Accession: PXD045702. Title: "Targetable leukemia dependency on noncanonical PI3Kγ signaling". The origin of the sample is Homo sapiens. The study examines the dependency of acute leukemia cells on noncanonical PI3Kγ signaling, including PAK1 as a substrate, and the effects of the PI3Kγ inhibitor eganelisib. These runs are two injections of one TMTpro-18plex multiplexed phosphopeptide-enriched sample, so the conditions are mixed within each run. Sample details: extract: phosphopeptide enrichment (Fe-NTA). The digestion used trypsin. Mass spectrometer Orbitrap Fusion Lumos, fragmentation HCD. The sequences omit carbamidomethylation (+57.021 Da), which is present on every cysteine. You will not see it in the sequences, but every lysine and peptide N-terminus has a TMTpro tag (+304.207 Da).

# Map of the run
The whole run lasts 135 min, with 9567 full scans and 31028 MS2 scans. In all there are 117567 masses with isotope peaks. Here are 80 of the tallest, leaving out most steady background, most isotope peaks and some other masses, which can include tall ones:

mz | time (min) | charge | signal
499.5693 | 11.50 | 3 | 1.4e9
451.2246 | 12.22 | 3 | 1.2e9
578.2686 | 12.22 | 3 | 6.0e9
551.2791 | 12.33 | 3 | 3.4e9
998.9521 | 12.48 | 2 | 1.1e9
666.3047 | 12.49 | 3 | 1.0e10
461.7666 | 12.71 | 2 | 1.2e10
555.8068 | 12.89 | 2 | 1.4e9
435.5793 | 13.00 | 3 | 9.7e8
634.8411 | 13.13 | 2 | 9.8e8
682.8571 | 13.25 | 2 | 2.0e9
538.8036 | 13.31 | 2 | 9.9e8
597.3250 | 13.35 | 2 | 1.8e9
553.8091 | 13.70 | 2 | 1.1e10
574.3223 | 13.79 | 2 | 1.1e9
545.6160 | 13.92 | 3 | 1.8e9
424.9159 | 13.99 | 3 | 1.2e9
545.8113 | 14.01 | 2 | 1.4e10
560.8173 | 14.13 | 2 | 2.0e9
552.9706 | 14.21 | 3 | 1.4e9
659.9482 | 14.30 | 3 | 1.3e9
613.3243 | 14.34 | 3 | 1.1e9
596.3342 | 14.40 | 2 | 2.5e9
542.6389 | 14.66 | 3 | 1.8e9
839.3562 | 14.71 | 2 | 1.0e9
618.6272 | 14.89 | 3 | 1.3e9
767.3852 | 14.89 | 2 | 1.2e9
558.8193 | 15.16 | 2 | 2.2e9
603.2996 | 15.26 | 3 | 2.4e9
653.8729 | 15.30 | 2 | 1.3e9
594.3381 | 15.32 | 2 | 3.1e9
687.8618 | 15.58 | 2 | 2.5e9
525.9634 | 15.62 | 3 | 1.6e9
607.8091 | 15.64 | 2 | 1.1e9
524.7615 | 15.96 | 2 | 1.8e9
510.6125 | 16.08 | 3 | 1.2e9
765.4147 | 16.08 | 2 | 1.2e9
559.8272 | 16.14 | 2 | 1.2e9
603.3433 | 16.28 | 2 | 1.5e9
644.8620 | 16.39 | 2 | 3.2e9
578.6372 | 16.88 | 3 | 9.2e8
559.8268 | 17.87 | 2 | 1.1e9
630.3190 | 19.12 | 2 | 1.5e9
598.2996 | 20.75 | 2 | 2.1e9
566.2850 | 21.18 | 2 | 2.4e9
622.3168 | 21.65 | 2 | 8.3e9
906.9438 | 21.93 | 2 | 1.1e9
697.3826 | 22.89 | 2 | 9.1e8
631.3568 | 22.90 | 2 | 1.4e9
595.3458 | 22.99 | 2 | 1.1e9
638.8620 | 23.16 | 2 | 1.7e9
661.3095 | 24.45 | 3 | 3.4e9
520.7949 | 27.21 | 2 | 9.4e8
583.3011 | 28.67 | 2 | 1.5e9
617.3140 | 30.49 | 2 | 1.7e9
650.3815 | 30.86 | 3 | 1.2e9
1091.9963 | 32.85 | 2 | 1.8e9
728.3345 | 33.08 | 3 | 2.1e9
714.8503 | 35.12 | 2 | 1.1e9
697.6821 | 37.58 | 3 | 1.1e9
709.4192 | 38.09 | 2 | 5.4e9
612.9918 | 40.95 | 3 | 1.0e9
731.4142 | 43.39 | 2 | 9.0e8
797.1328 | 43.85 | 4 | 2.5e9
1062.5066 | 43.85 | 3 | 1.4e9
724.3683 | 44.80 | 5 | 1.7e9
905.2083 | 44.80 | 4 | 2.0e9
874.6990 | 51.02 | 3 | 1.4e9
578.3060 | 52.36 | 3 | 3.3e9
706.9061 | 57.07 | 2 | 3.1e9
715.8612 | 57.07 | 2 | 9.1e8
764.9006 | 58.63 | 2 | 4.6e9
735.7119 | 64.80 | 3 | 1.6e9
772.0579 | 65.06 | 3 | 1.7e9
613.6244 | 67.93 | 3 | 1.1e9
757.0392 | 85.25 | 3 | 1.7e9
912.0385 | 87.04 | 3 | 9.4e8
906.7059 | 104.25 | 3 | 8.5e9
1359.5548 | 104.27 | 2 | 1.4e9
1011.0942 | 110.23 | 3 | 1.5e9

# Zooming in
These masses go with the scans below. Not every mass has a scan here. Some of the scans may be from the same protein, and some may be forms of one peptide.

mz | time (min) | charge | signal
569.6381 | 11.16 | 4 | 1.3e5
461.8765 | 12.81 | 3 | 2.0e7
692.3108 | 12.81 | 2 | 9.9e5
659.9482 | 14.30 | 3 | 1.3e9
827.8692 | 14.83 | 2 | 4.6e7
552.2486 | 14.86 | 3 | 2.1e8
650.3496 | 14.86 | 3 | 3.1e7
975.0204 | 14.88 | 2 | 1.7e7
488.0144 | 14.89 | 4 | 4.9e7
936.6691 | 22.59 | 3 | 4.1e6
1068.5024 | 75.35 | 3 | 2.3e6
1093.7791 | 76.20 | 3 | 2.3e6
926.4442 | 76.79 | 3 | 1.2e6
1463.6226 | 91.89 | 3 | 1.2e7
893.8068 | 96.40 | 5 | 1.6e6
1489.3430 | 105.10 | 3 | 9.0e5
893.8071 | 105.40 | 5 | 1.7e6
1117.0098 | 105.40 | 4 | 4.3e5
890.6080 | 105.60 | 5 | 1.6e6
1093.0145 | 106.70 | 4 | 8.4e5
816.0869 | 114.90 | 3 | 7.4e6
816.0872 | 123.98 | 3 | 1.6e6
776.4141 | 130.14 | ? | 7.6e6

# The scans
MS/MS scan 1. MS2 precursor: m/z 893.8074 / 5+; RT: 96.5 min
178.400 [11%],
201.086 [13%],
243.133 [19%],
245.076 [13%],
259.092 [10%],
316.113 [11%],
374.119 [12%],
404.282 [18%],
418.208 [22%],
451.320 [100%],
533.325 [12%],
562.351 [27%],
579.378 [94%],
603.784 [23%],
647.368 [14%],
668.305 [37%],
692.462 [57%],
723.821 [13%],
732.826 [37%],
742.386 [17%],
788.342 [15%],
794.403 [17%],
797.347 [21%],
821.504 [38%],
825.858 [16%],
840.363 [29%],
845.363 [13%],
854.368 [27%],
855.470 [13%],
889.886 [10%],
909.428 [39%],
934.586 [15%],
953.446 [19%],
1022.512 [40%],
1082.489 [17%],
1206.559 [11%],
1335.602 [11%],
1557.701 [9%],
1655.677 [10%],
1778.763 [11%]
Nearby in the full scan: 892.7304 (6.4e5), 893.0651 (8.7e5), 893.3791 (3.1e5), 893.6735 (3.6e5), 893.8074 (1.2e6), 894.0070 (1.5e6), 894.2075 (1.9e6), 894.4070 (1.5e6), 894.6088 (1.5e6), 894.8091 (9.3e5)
Assignment: VENM(+15.99)DIS(+79.97)DEEEGGAPPPGS(+79.97)PQVLEEDEAELELQK
Confidence: 0.90
Annotated peaks: 451.320 [y1+] | 579.378 [y2+] | 692.462 [y3+] | 821.504 [y4+] | 934.586 [y5+] | 404.282 [b1+] | 533.325 [b2+] | 647.368 [b3+] | 794.403 [b4+] | 909.428 [b5+] | 1022.512 [b6+] | 562.351 [y2-NH3+] | 1206.559 [b8-H3PO4+] | 1335.602 [b9-H3PO4+] | 201.086 [int EA] | 243.133 [int LE] | 245.076 [int DE] | 259.092 [int EE] | 316.113 [int EEG] | 374.119 [int DEE]

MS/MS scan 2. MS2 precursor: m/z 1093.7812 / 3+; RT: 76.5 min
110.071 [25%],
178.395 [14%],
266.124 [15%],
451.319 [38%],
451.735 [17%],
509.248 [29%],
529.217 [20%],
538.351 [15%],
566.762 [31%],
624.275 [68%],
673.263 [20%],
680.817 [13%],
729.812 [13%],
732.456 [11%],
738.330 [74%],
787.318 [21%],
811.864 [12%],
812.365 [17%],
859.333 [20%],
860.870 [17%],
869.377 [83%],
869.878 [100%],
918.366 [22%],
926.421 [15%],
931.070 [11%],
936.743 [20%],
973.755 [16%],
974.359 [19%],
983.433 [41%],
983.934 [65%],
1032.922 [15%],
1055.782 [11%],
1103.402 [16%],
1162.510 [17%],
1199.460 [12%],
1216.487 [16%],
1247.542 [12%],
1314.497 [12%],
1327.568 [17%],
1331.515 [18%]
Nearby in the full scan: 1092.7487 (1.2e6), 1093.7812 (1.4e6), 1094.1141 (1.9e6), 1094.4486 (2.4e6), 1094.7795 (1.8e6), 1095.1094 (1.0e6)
Assignment: RNEES(+79.97)DDDLDFDIDLEDTGGDHQMN
Confidence: 0.99
Annotated peaks: 529.217 [y4+] | 859.333 [y8+] | 974.359 [y9+] | 1103.402 [y10+] | 1216.487 [y11+] | 1331.515 [y12+] | 673.263 [b8++] | 729.812 [b9++] | 787.318 [b10++] | 918.366 [b12++] | 1199.460 [y11-NH3+] | 1314.497 [y12-NH3+] | 451.735 [b5-H3PO4++] | 509.248 [b6-H3PO4++] | 566.762 [b7-H3PO4++] | 1247.542 [b8-H3PO4+] | 624.275 [b8-H3PO4++] | 680.817 [b9-H3PO4++] | 738.330 [b10-H3PO4++] | 811.864 [b11-H3PO4++] | 869.377 [b12-H3PO4++] | 266.124 [int HQ] | 110.071 [immonium H] | 812.365 [b11-H3PO4++ iso1] | 869.878 [b12-H3PO4++ iso1]

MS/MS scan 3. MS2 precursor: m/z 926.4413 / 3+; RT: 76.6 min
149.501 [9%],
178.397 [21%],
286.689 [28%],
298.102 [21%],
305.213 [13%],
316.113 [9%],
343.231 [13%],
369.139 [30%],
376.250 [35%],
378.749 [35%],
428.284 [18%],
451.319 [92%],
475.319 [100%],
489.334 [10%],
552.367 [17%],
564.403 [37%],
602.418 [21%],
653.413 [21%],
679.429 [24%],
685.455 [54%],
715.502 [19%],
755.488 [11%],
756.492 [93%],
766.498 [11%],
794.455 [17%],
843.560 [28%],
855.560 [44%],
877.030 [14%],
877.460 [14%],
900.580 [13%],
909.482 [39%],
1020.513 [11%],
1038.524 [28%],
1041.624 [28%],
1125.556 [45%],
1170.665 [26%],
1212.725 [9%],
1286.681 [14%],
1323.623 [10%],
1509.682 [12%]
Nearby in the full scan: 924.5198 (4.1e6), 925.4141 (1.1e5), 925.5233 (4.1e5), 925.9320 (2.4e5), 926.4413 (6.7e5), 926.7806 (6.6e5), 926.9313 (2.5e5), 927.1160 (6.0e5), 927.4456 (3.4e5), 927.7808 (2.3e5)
Assignment: AVPIAVADEGES(+79.97)ESEDDDLK
Confidence: 0.85
Annotated peaks: 451.319 [y1+] | 564.403 [y2+] | 679.429 [y3+] | 794.455 [y4+] | 909.482 [y5+] | 1038.524 [y6+] | 1125.556 [y7+] | 376.250 [b1+] | 475.319 [b2+] | 685.455 [b4+] | 756.492 [b5+] | 855.560 [b6+] | 1041.624 [b8+] | 1170.665 [b9+] | 1020.513 [y6-H2O+] | 1323.623 [y9-H3PO4+] | 1509.682 [y11-H3PO4+] | 298.102 [int ADE-H2O] | 316.113 [int ADE] | 305.213 [cleaved tag]

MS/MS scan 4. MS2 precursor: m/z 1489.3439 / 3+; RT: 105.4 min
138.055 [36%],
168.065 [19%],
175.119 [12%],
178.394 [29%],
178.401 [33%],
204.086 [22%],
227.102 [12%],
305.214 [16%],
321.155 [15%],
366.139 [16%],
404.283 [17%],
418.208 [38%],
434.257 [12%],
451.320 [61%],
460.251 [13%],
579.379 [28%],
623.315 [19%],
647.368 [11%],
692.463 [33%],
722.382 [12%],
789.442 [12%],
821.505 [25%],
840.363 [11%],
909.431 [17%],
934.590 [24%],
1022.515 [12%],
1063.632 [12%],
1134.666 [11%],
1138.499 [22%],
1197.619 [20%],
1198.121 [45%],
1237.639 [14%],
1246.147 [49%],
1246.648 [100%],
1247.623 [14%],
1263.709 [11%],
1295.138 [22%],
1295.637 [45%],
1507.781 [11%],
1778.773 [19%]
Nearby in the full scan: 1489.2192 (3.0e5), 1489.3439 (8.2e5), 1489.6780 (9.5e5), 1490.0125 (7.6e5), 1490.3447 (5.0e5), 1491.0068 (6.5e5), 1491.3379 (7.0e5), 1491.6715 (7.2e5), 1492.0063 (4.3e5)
Assignment: VENM(+15.99)DIS(+79.97)DEEEGGAPPPGS(+79.97)PQVLEEDEAELELQK picked at isotope +1
Confidence: 0.90
Annotated peaks: 451.320 [y1+] | 579.379 [y2+] | 692.463 [y3+] | 821.505 [y4+] | 934.590 [y5+] | 1063.632 [y6+] | 1134.666 [y7+] | 1263.709 [y8+] | 1507.781 [y10+] | 1295.138 [y20++] | 404.283 [b1+] | 647.368 [b3+] | 909.431 [b5+] | 1022.515 [b6+] | 1197.619 [y19-H3PO4++] | 1246.147 [y20-H3PO4++] | 305.214 [cleaved tag] | 1198.121 [y19-H3PO4++ iso1] | 1246.648 [y20-H3PO4++ iso1] | 1295.637 [y20++ iso1]

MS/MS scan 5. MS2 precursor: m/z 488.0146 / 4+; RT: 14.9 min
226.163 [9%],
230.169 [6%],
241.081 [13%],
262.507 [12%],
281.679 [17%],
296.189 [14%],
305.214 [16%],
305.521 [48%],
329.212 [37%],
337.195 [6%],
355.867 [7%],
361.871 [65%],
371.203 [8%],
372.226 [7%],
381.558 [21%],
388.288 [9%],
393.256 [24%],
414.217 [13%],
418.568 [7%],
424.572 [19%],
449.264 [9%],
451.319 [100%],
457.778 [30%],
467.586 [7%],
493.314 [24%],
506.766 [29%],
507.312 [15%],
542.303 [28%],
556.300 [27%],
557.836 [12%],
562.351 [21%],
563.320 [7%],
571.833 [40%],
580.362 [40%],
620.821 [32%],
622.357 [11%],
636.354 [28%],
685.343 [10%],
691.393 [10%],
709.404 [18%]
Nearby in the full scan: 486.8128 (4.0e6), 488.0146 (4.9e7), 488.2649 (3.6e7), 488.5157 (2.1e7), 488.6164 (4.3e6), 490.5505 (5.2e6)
Assignment: RRVS(+79.97)EVEEEK
Confidence: 0.99
Annotated peaks: 451.319 [y1+] | 226.163 [y1++] | 580.362 [y2+] | 709.404 [y3+] | 506.766 [b5++] | 556.300 [b6++] | 371.203 [b6+++] | 620.821 [b7++] | 414.217 [b7+++] | 685.343 [b8++] | 562.351 [y2-H2O+] | 281.679 [y2-H2O++] | 691.393 [y3-H2O+] | 393.256 [b4-H3PO4++] | 457.778 [b5-H3PO4++] | 507.312 [b6-H3PO4++] | 571.833 [b7-H3PO4++] | 636.354 [b8-H3PO4++] | 305.214 [cleaved tag]

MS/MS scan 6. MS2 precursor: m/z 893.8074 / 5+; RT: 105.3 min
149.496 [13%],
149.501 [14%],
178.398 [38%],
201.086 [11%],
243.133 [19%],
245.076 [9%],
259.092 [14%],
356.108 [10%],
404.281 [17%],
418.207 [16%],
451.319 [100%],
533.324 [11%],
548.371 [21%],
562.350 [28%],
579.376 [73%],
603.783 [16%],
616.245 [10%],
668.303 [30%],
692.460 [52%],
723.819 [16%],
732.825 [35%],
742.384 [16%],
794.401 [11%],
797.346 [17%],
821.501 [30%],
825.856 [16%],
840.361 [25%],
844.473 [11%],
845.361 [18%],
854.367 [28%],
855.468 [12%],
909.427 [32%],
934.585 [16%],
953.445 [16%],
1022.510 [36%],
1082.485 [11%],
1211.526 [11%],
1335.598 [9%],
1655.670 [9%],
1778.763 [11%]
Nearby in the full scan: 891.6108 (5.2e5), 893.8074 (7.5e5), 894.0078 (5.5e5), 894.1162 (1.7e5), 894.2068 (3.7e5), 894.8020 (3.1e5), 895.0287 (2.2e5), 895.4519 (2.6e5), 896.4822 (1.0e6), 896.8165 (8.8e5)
Same precursor as scan 1, but 9 min later. Shared peaks include that scan's b4+, b5+, b6+, y1+, y2+, y3+, y4+ and y5+.
Assignment: VENM(+15.99)DIS(+79.97)DEEEGGAPPPGS(+79.97)PQVLEEDEAELELQK
Confidence: 0.90
Annotated peaks: 451.319 [y1+] | 579.376 [y2+] | 692.460 [y3+] | 821.501 [y4+] | 934.585 [y5+] | 404.281 [b1+] | 533.324 [b2+] | 794.401 [b4+] | 909.427 [b5+] | 1022.510 [b6+] | 562.350 [y2-NH3+] | 1335.598 [b9-H3PO4+] | 201.086 [int EA] | 243.133 [int LE] | 245.076 [int DE] | 259.092 [int EE]

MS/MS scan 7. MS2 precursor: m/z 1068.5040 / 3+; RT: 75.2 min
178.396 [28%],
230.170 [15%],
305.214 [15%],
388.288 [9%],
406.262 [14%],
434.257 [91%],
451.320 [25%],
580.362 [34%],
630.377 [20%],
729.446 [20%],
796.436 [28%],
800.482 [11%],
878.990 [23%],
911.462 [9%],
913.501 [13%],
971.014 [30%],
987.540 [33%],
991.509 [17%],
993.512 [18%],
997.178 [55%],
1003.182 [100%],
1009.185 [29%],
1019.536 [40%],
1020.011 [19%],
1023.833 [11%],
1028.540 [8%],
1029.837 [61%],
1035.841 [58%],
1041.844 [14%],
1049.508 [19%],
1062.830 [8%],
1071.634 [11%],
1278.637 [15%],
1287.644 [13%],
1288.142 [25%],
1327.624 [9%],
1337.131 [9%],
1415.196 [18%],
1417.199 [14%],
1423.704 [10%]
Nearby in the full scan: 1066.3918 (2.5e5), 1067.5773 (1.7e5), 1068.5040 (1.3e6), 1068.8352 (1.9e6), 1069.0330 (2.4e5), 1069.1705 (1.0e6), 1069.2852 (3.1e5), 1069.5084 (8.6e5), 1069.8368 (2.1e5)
Assignment: EPVVATVALTEARDS(+79.97)DSS(+79.97)DTDEK
Confidence: 0.60
Other possibilities: EPVVATVALTEARDS(+79.97)DS(+79.97)SDTDEK - 0.30
Too few site-determining ions to place the modification firmly.
Annotated peaks (best match): 451.320 [y1+] | 580.362 [y2+] | 796.436 [y4+] | 911.462 [y5+] | 434.257 [b1+] | 630.377 [b3+] | 729.446 [b4+] | 800.482 [b5+] | 1071.634 [b8+] | 878.990 [b14++] | 1020.011 [b16++] | 913.501 [b15-H3PO4++] | 971.014 [b16-H3PO4++] | 406.262 [a1+] | 1035.841 [precursor-H3PO4+++] | 1062.830 [precursor-NH3+++] | 305.214 [cleaved tag]

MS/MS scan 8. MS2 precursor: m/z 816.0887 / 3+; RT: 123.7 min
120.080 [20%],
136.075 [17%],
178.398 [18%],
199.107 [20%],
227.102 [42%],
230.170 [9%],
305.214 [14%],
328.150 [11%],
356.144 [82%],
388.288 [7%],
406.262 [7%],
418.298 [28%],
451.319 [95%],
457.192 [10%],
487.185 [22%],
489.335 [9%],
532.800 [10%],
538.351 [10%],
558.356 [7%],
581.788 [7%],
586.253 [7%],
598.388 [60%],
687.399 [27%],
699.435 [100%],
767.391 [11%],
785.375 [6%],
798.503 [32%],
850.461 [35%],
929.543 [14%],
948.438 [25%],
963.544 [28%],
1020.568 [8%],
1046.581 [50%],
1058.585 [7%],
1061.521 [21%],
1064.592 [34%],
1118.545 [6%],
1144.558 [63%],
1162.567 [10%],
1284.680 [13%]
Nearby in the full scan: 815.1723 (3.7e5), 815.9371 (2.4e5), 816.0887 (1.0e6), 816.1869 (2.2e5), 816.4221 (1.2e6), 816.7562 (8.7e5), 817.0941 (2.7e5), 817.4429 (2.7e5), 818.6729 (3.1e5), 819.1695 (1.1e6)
Assignment: LAS(+79.97)EYLTPEEMVTFK
Confidence: 0.99
Annotated peaks: 451.319 [y1+] | 598.388 [y2+] | 699.435 [y3+] | 798.503 [y4+] | 929.543 [y5+] | 1058.585 [y6+] | 1284.680 [y8+] | 418.298 [b1+] | 489.335 [b2+] | 785.375 [b4+] | 948.438 [b5+] | 1061.521 [b6+] | 1162.567 [b7+] | 558.356 [b3-H3PO4+] | 687.399 [b4-H3PO4+] | 850.461 [b5-H3PO4+] | 963.544 [b6-H3PO4+] | 1064.592 [b7-H3PO4+] | 1144.558 [b7-H2O+] | 199.107 [int TP] | 227.102 [int PE] | 328.150 [int TPE] | 356.144 [int PEE] | 457.192 [int TPEE] | 487.185 [int PEEM] | 586.253 [int PEEMV] | 120.080 [immonium F] | 136.075 [immonium Y] | 305.214 [cleaved tag]

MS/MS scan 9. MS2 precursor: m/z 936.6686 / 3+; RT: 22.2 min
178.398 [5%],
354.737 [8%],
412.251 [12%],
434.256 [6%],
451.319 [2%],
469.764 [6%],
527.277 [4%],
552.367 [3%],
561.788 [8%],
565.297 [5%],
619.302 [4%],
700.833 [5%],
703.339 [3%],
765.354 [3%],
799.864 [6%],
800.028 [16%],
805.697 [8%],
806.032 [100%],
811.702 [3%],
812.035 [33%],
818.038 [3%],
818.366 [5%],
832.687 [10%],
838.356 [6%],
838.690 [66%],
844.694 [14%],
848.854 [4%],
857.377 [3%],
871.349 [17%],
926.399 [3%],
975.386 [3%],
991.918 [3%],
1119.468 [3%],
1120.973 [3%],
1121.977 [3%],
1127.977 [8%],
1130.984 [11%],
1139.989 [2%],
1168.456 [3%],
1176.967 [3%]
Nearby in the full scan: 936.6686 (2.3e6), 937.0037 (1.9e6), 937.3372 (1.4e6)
Assignment: none found

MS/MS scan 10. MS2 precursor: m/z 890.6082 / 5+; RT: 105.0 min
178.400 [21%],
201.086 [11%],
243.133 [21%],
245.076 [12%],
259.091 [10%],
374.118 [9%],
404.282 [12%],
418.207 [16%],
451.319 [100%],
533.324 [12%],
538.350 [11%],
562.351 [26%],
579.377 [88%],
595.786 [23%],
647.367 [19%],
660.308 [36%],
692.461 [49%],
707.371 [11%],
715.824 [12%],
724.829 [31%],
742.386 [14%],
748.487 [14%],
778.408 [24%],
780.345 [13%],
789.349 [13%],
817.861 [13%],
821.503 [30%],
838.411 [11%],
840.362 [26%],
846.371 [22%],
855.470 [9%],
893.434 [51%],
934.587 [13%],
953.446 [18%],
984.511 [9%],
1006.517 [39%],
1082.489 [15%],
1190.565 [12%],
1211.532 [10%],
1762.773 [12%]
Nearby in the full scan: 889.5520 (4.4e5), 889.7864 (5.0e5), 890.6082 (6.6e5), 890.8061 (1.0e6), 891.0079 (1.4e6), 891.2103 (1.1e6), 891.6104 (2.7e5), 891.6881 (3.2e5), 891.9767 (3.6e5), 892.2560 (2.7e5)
Relative to scan 1, the neutral mass is about 16.00 Da lighter. Recurring here: scan 1's b1+, b2+, b3+, y1+, y2+, y3+, y4+ and y5+. Moved by the same mass: that scan's b4+ to 778.408, b5+ to 893.434, b6+ to 1006.517.
Assignment: VENMDIS(+79.97)DEEEGGAPPPGS(+79.97)PQVLEEDEAELELQK
Confidence: 0.90
Annotated peaks: 451.319 [y1+] | 579.377 [y2+] | 692.461 [y3+] | 821.503 [y4+] | 934.587 [y5+] | 404.282 [b1+] | 533.324 [b2+] | 647.367 [b3+] | 778.408 [b4+] | 893.434 [b5+] | 1006.517 [b6+] | 562.351 [y2-NH3+] | 1190.565 [b8-H3PO4+] | 1762.773 [b14-H3PO4+] | 201.086 [int EA] | 243.133 [int LE] | 245.076 [int DE] | 259.091 [int EE] | 374.118 [int DEE]

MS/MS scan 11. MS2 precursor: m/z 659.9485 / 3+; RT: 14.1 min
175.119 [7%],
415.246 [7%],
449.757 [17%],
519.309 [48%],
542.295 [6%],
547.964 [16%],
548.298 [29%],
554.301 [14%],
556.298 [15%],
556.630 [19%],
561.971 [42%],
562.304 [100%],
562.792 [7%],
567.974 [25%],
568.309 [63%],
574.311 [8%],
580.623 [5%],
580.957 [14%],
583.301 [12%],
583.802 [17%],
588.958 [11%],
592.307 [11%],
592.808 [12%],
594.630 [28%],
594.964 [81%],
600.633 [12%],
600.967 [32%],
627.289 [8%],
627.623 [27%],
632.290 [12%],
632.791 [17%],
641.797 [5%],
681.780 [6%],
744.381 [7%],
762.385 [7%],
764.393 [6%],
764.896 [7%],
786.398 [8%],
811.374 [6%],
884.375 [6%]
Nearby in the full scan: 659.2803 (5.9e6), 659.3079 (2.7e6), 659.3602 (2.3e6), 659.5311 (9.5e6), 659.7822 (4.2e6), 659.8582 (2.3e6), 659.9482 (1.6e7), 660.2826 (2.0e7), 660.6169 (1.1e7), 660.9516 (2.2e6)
Assignment: VDGPRS(+79.97)PS(+79.97)YGRS(+79.97)R
Confidence: 0.55
Other possibilities: VDGPRS(+79.97)PSY(+79.97)GRS(+79.97)R - 0.10; VDGPRS(+79.97)PS(+79.97)Y(+79.97)GRSR - 0.10
Too few site-determining ions to place the modification firmly.
Annotated peaks (best match): 175.119 [y1+] | 519.309 [b2+] | 415.246 [b5++] | 884.375 [y7-H3PO4+] | 449.757 [b6-H3PO4++] | 627.289 [precursor-H3PO4+++]

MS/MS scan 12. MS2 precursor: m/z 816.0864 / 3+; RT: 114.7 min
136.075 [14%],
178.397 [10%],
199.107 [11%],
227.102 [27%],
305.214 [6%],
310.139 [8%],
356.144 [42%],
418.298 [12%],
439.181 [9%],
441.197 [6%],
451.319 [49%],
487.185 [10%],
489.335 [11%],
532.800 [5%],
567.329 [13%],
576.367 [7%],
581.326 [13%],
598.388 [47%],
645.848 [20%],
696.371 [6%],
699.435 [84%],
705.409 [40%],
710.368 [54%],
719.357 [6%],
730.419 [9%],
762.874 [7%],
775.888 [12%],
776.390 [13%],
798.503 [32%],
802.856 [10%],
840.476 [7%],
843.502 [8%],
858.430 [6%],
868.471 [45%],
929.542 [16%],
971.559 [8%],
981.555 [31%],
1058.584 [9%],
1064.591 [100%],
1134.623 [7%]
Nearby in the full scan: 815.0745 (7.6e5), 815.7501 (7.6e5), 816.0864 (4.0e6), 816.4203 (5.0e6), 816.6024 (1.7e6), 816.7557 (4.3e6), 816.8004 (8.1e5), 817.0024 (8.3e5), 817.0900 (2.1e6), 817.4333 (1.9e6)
The same precursor as scan 8, but 9 min earlier. A modification may sit on another residue here, which would move the fragments between the two sites. The peaks in common include that scan's b1+, b2+, y1+, y2+, y3+, y4+, y5+ and y6+.
Assignment: LASEYLT(+79.97)PEEMVTFK
Confidence: 0.99
Annotated peaks: 451.319 [y1+] | 598.388 [y2+] | 699.435 [y3+] | 798.503 [y4+] | 929.542 [y5+] | 1058.584 [y6+] | 418.298 [b1+] | 489.335 [b2+] | 576.367 [b3+] | 705.409 [b4+] | 868.471 [b5+] | 981.555 [b6+] | 1064.591 [b7-H3PO4+] | 840.476 [a5+] | 199.107 [int PE-CO] | 227.102 [int PE] | 356.144 [int PEE] | 487.185 [int PEEM] | 136.075 [immonium Y] | 305.214 [cleaved tag]

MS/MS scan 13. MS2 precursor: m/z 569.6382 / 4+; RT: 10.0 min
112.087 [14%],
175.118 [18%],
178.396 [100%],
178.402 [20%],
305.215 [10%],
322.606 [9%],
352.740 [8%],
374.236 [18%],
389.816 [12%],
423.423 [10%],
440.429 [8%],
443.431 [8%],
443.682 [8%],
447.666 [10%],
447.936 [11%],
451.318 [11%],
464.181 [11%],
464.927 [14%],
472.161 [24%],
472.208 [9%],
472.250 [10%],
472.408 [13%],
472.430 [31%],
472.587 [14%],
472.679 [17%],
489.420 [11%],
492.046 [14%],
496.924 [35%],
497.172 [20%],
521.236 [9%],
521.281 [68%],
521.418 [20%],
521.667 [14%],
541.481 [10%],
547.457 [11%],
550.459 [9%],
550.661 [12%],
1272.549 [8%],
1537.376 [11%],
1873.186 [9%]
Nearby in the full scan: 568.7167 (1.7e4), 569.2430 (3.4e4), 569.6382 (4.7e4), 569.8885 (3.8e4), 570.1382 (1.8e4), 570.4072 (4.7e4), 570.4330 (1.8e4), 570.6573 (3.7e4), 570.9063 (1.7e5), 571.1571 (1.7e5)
Assignment: no reliable match

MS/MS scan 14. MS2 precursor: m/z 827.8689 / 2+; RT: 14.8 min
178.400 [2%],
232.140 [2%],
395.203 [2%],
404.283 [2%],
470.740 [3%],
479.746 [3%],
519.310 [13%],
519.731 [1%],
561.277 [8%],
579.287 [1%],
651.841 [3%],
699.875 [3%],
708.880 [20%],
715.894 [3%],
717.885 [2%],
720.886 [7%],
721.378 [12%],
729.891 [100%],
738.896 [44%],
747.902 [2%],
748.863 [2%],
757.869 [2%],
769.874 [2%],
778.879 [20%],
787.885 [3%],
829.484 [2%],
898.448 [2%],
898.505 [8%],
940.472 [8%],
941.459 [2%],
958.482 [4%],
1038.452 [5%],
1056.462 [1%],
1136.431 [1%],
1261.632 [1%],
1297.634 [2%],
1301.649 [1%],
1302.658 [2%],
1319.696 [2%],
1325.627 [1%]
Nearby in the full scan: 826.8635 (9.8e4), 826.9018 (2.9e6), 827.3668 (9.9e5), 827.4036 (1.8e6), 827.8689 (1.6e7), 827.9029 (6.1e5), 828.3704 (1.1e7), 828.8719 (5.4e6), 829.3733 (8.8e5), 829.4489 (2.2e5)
Assignment: VDGPRS(+79.97)PS(+79.97)YGR
Confidence: 0.99
Annotated peaks: 232.140 [y2+] | 395.203 [y3+] | 1136.431 [y9+] | 404.283 [b1+] | 519.310 [b2+] | 829.484 [b5+] | 561.277 [y5-H3PO4+] | 1038.452 [y9-H3PO4+] | 519.731 [y9-H3PO4++] | 898.505 [b6-H3PO4+] | 1325.627 [b9-H3PO4+] | 778.879 [precursor-H3PO4++]

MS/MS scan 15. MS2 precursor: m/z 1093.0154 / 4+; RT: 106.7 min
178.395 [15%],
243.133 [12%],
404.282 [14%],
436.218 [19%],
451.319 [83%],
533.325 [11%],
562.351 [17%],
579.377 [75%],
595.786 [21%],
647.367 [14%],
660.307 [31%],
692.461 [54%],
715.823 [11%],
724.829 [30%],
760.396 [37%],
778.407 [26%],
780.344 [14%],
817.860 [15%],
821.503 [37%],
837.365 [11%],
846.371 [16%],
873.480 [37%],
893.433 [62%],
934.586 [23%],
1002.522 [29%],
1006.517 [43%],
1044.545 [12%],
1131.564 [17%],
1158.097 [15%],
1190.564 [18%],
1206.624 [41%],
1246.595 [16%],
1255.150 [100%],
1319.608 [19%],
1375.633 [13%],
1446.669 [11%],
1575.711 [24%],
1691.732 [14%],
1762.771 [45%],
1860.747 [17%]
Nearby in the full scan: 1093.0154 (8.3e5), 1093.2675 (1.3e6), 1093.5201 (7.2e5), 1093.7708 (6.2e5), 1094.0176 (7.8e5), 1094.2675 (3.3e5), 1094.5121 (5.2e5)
Against scan 10, the neutral mass is about 79.97 Da lighter. Shared peaks include scan 10's b4+, b5+, b6+, y1+, y2+, y3+, y4+ and y5+.
Assignment: VENMDIS(+79.97)DEEEGGAPPPGSPQVLEEDEAELELQK
Confidence: 0.99
Annotated peaks: 451.319 [y1+] | 579.377 [y2+] | 692.461 [y3+] | 821.503 [y4+] | 934.586 [y5+] | 1158.097 [y18++] | 1206.624 [y19++] | 1255.150 [y20++] | 404.282 [b1+] | 533.325 [b2+] | 647.367 [b3+] | 778.407 [b4+] | 893.433 [b5+] | 1006.517 [b6+] | 1860.747 [b14+] | 562.351 [y2-NH3+] | 760.396 [b4-H2O+] | 1190.564 [b8-H3PO4+] | 1319.608 [b9-H3PO4+] | 1691.732 [b13-H3PO4+] | 1762.771 [b14-H3PO4+] | 243.133 [int LE] | 436.218 [int PPPGS]

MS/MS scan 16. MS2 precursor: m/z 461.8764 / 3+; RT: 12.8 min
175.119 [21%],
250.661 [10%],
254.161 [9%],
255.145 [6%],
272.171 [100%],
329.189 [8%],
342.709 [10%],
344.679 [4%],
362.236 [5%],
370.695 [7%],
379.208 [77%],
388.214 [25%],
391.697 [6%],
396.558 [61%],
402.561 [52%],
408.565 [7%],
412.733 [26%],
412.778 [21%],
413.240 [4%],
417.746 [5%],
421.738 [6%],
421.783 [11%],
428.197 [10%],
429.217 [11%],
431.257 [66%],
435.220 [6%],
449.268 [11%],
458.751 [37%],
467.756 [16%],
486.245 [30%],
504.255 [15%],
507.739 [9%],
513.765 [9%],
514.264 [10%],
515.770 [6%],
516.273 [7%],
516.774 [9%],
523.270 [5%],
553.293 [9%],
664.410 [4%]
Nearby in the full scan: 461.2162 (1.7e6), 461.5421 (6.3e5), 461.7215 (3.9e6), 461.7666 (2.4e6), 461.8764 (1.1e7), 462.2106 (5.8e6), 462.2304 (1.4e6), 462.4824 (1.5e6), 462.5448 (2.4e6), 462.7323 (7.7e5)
Assignment: GS(+79.97)PRYS(+79.97)PR
Confidence: 0.98
Annotated peaks: 175.119 [y1+] | 272.171 [y2+] | 428.197 [y6++] | 362.236 [b1+] | 391.697 [b4++] | 254.161 [y2-H2O+] | 255.145 [y2-NH3+] | 504.255 [y4-H3PO4+] | 379.208 [y6-H3PO4++] | 431.257 [b2-H3PO4+] | 342.709 [b4-H3PO4++] | 507.739 [b6-H3PO4++] | 429.217 [precursor-H3PO4+++]

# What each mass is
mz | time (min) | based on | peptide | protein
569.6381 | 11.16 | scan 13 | unknown | -
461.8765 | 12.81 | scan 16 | GS(+79.97)PRYS(+79.97)PR | SRSF1
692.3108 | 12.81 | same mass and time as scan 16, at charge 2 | GS(+79.97)PRYS(+79.97)PR | SRSF1
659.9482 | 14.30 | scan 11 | VDGPRS(+79.97)PS(+79.97)YGRS(+79.97)R (uncertain) | SRSF1, if the peptide is right
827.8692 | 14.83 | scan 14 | VDGPRS(+79.97)PS(+79.97)YGR | SRSF1
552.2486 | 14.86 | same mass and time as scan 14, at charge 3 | VDGPRS(+79.97)PS(+79.97)YGR | SRSF1
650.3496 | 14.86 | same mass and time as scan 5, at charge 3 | RRVS(+79.97)EVEEEK | SART1
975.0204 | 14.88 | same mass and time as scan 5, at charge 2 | RRVS(+79.97)EVEEEK | SART1
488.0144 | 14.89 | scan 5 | RRVS(+79.97)EVEEEK | SART1
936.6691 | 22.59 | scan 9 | unknown | -
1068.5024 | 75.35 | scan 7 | EPVVATVALTEARDS(+79.97)DSS(+79.97)DTDEK (site uncertain) | USP20
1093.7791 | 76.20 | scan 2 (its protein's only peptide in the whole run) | RNEES(+79.97)DDDLDFDIDLEDTGGDHQMN | C9orf85 (rests on one peptide)
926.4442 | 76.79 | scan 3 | AVPIAVADEGES(+79.97)ESEDDDLK | USP20
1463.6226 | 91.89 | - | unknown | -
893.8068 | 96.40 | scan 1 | VENM(+15.99)DIS(+79.97)DEEEGGAPPPGS(+79.97)PQVLEEDEAELELQK | SART1
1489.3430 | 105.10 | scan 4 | VENM(+15.99)DIS(+79.97)DEEEGGAPPPGS(+79.97)PQVLEEDEAELELQK picked at isotope +1 | SART1
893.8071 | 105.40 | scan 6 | VENM(+15.99)DIS(+79.97)DEEEGGAPPPGS(+79.97)PQVLEEDEAELELQK | SART1
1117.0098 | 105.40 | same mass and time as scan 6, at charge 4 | VENM(+15.99)DIS(+79.97)DEEEGGAPPPGS(+79.97)PQVLEEDEAELELQK | SART1
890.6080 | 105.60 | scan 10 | VENMDIS(+79.97)DEEEGGAPPPGS(+79.97)PQVLEEDEAELELQK | SART1
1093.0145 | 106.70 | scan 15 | VENMDIS(+79.97)DEEEGGAPPPGSPQVLEEDEAELELQK | SART1
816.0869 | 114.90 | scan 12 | LASEYLT(+79.97)PEEMVTFK | SART1
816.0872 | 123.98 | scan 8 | LAS(+79.97)EYLTPEEMVTFK | SART1
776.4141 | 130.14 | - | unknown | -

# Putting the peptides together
- Scans 1, 4, 5, 6, 8, 10, 12 and 15: 3 peptides of U4/U6.U5 tri-snRNP-associated protein 1 (SART1, O43290). These scans cover residues 386-400, 445-454 and 468-501 of its 800 residues.
- Scans 3 and 7: 2 peptides of Ubiquitin carboxyl-terminal hydrolase 20 (USP20, Q9Y2K6). These scans cover residues 121-140 and 249-271 of its 914 residues.
- Scans 14 and 16: 2 peptides of Serine/arginine-rich splicing factor 1 (SRSF1, Q07955). These scans cover residues 194-204 and 233-240 of its 248 residues. Scan 11 may belong here too.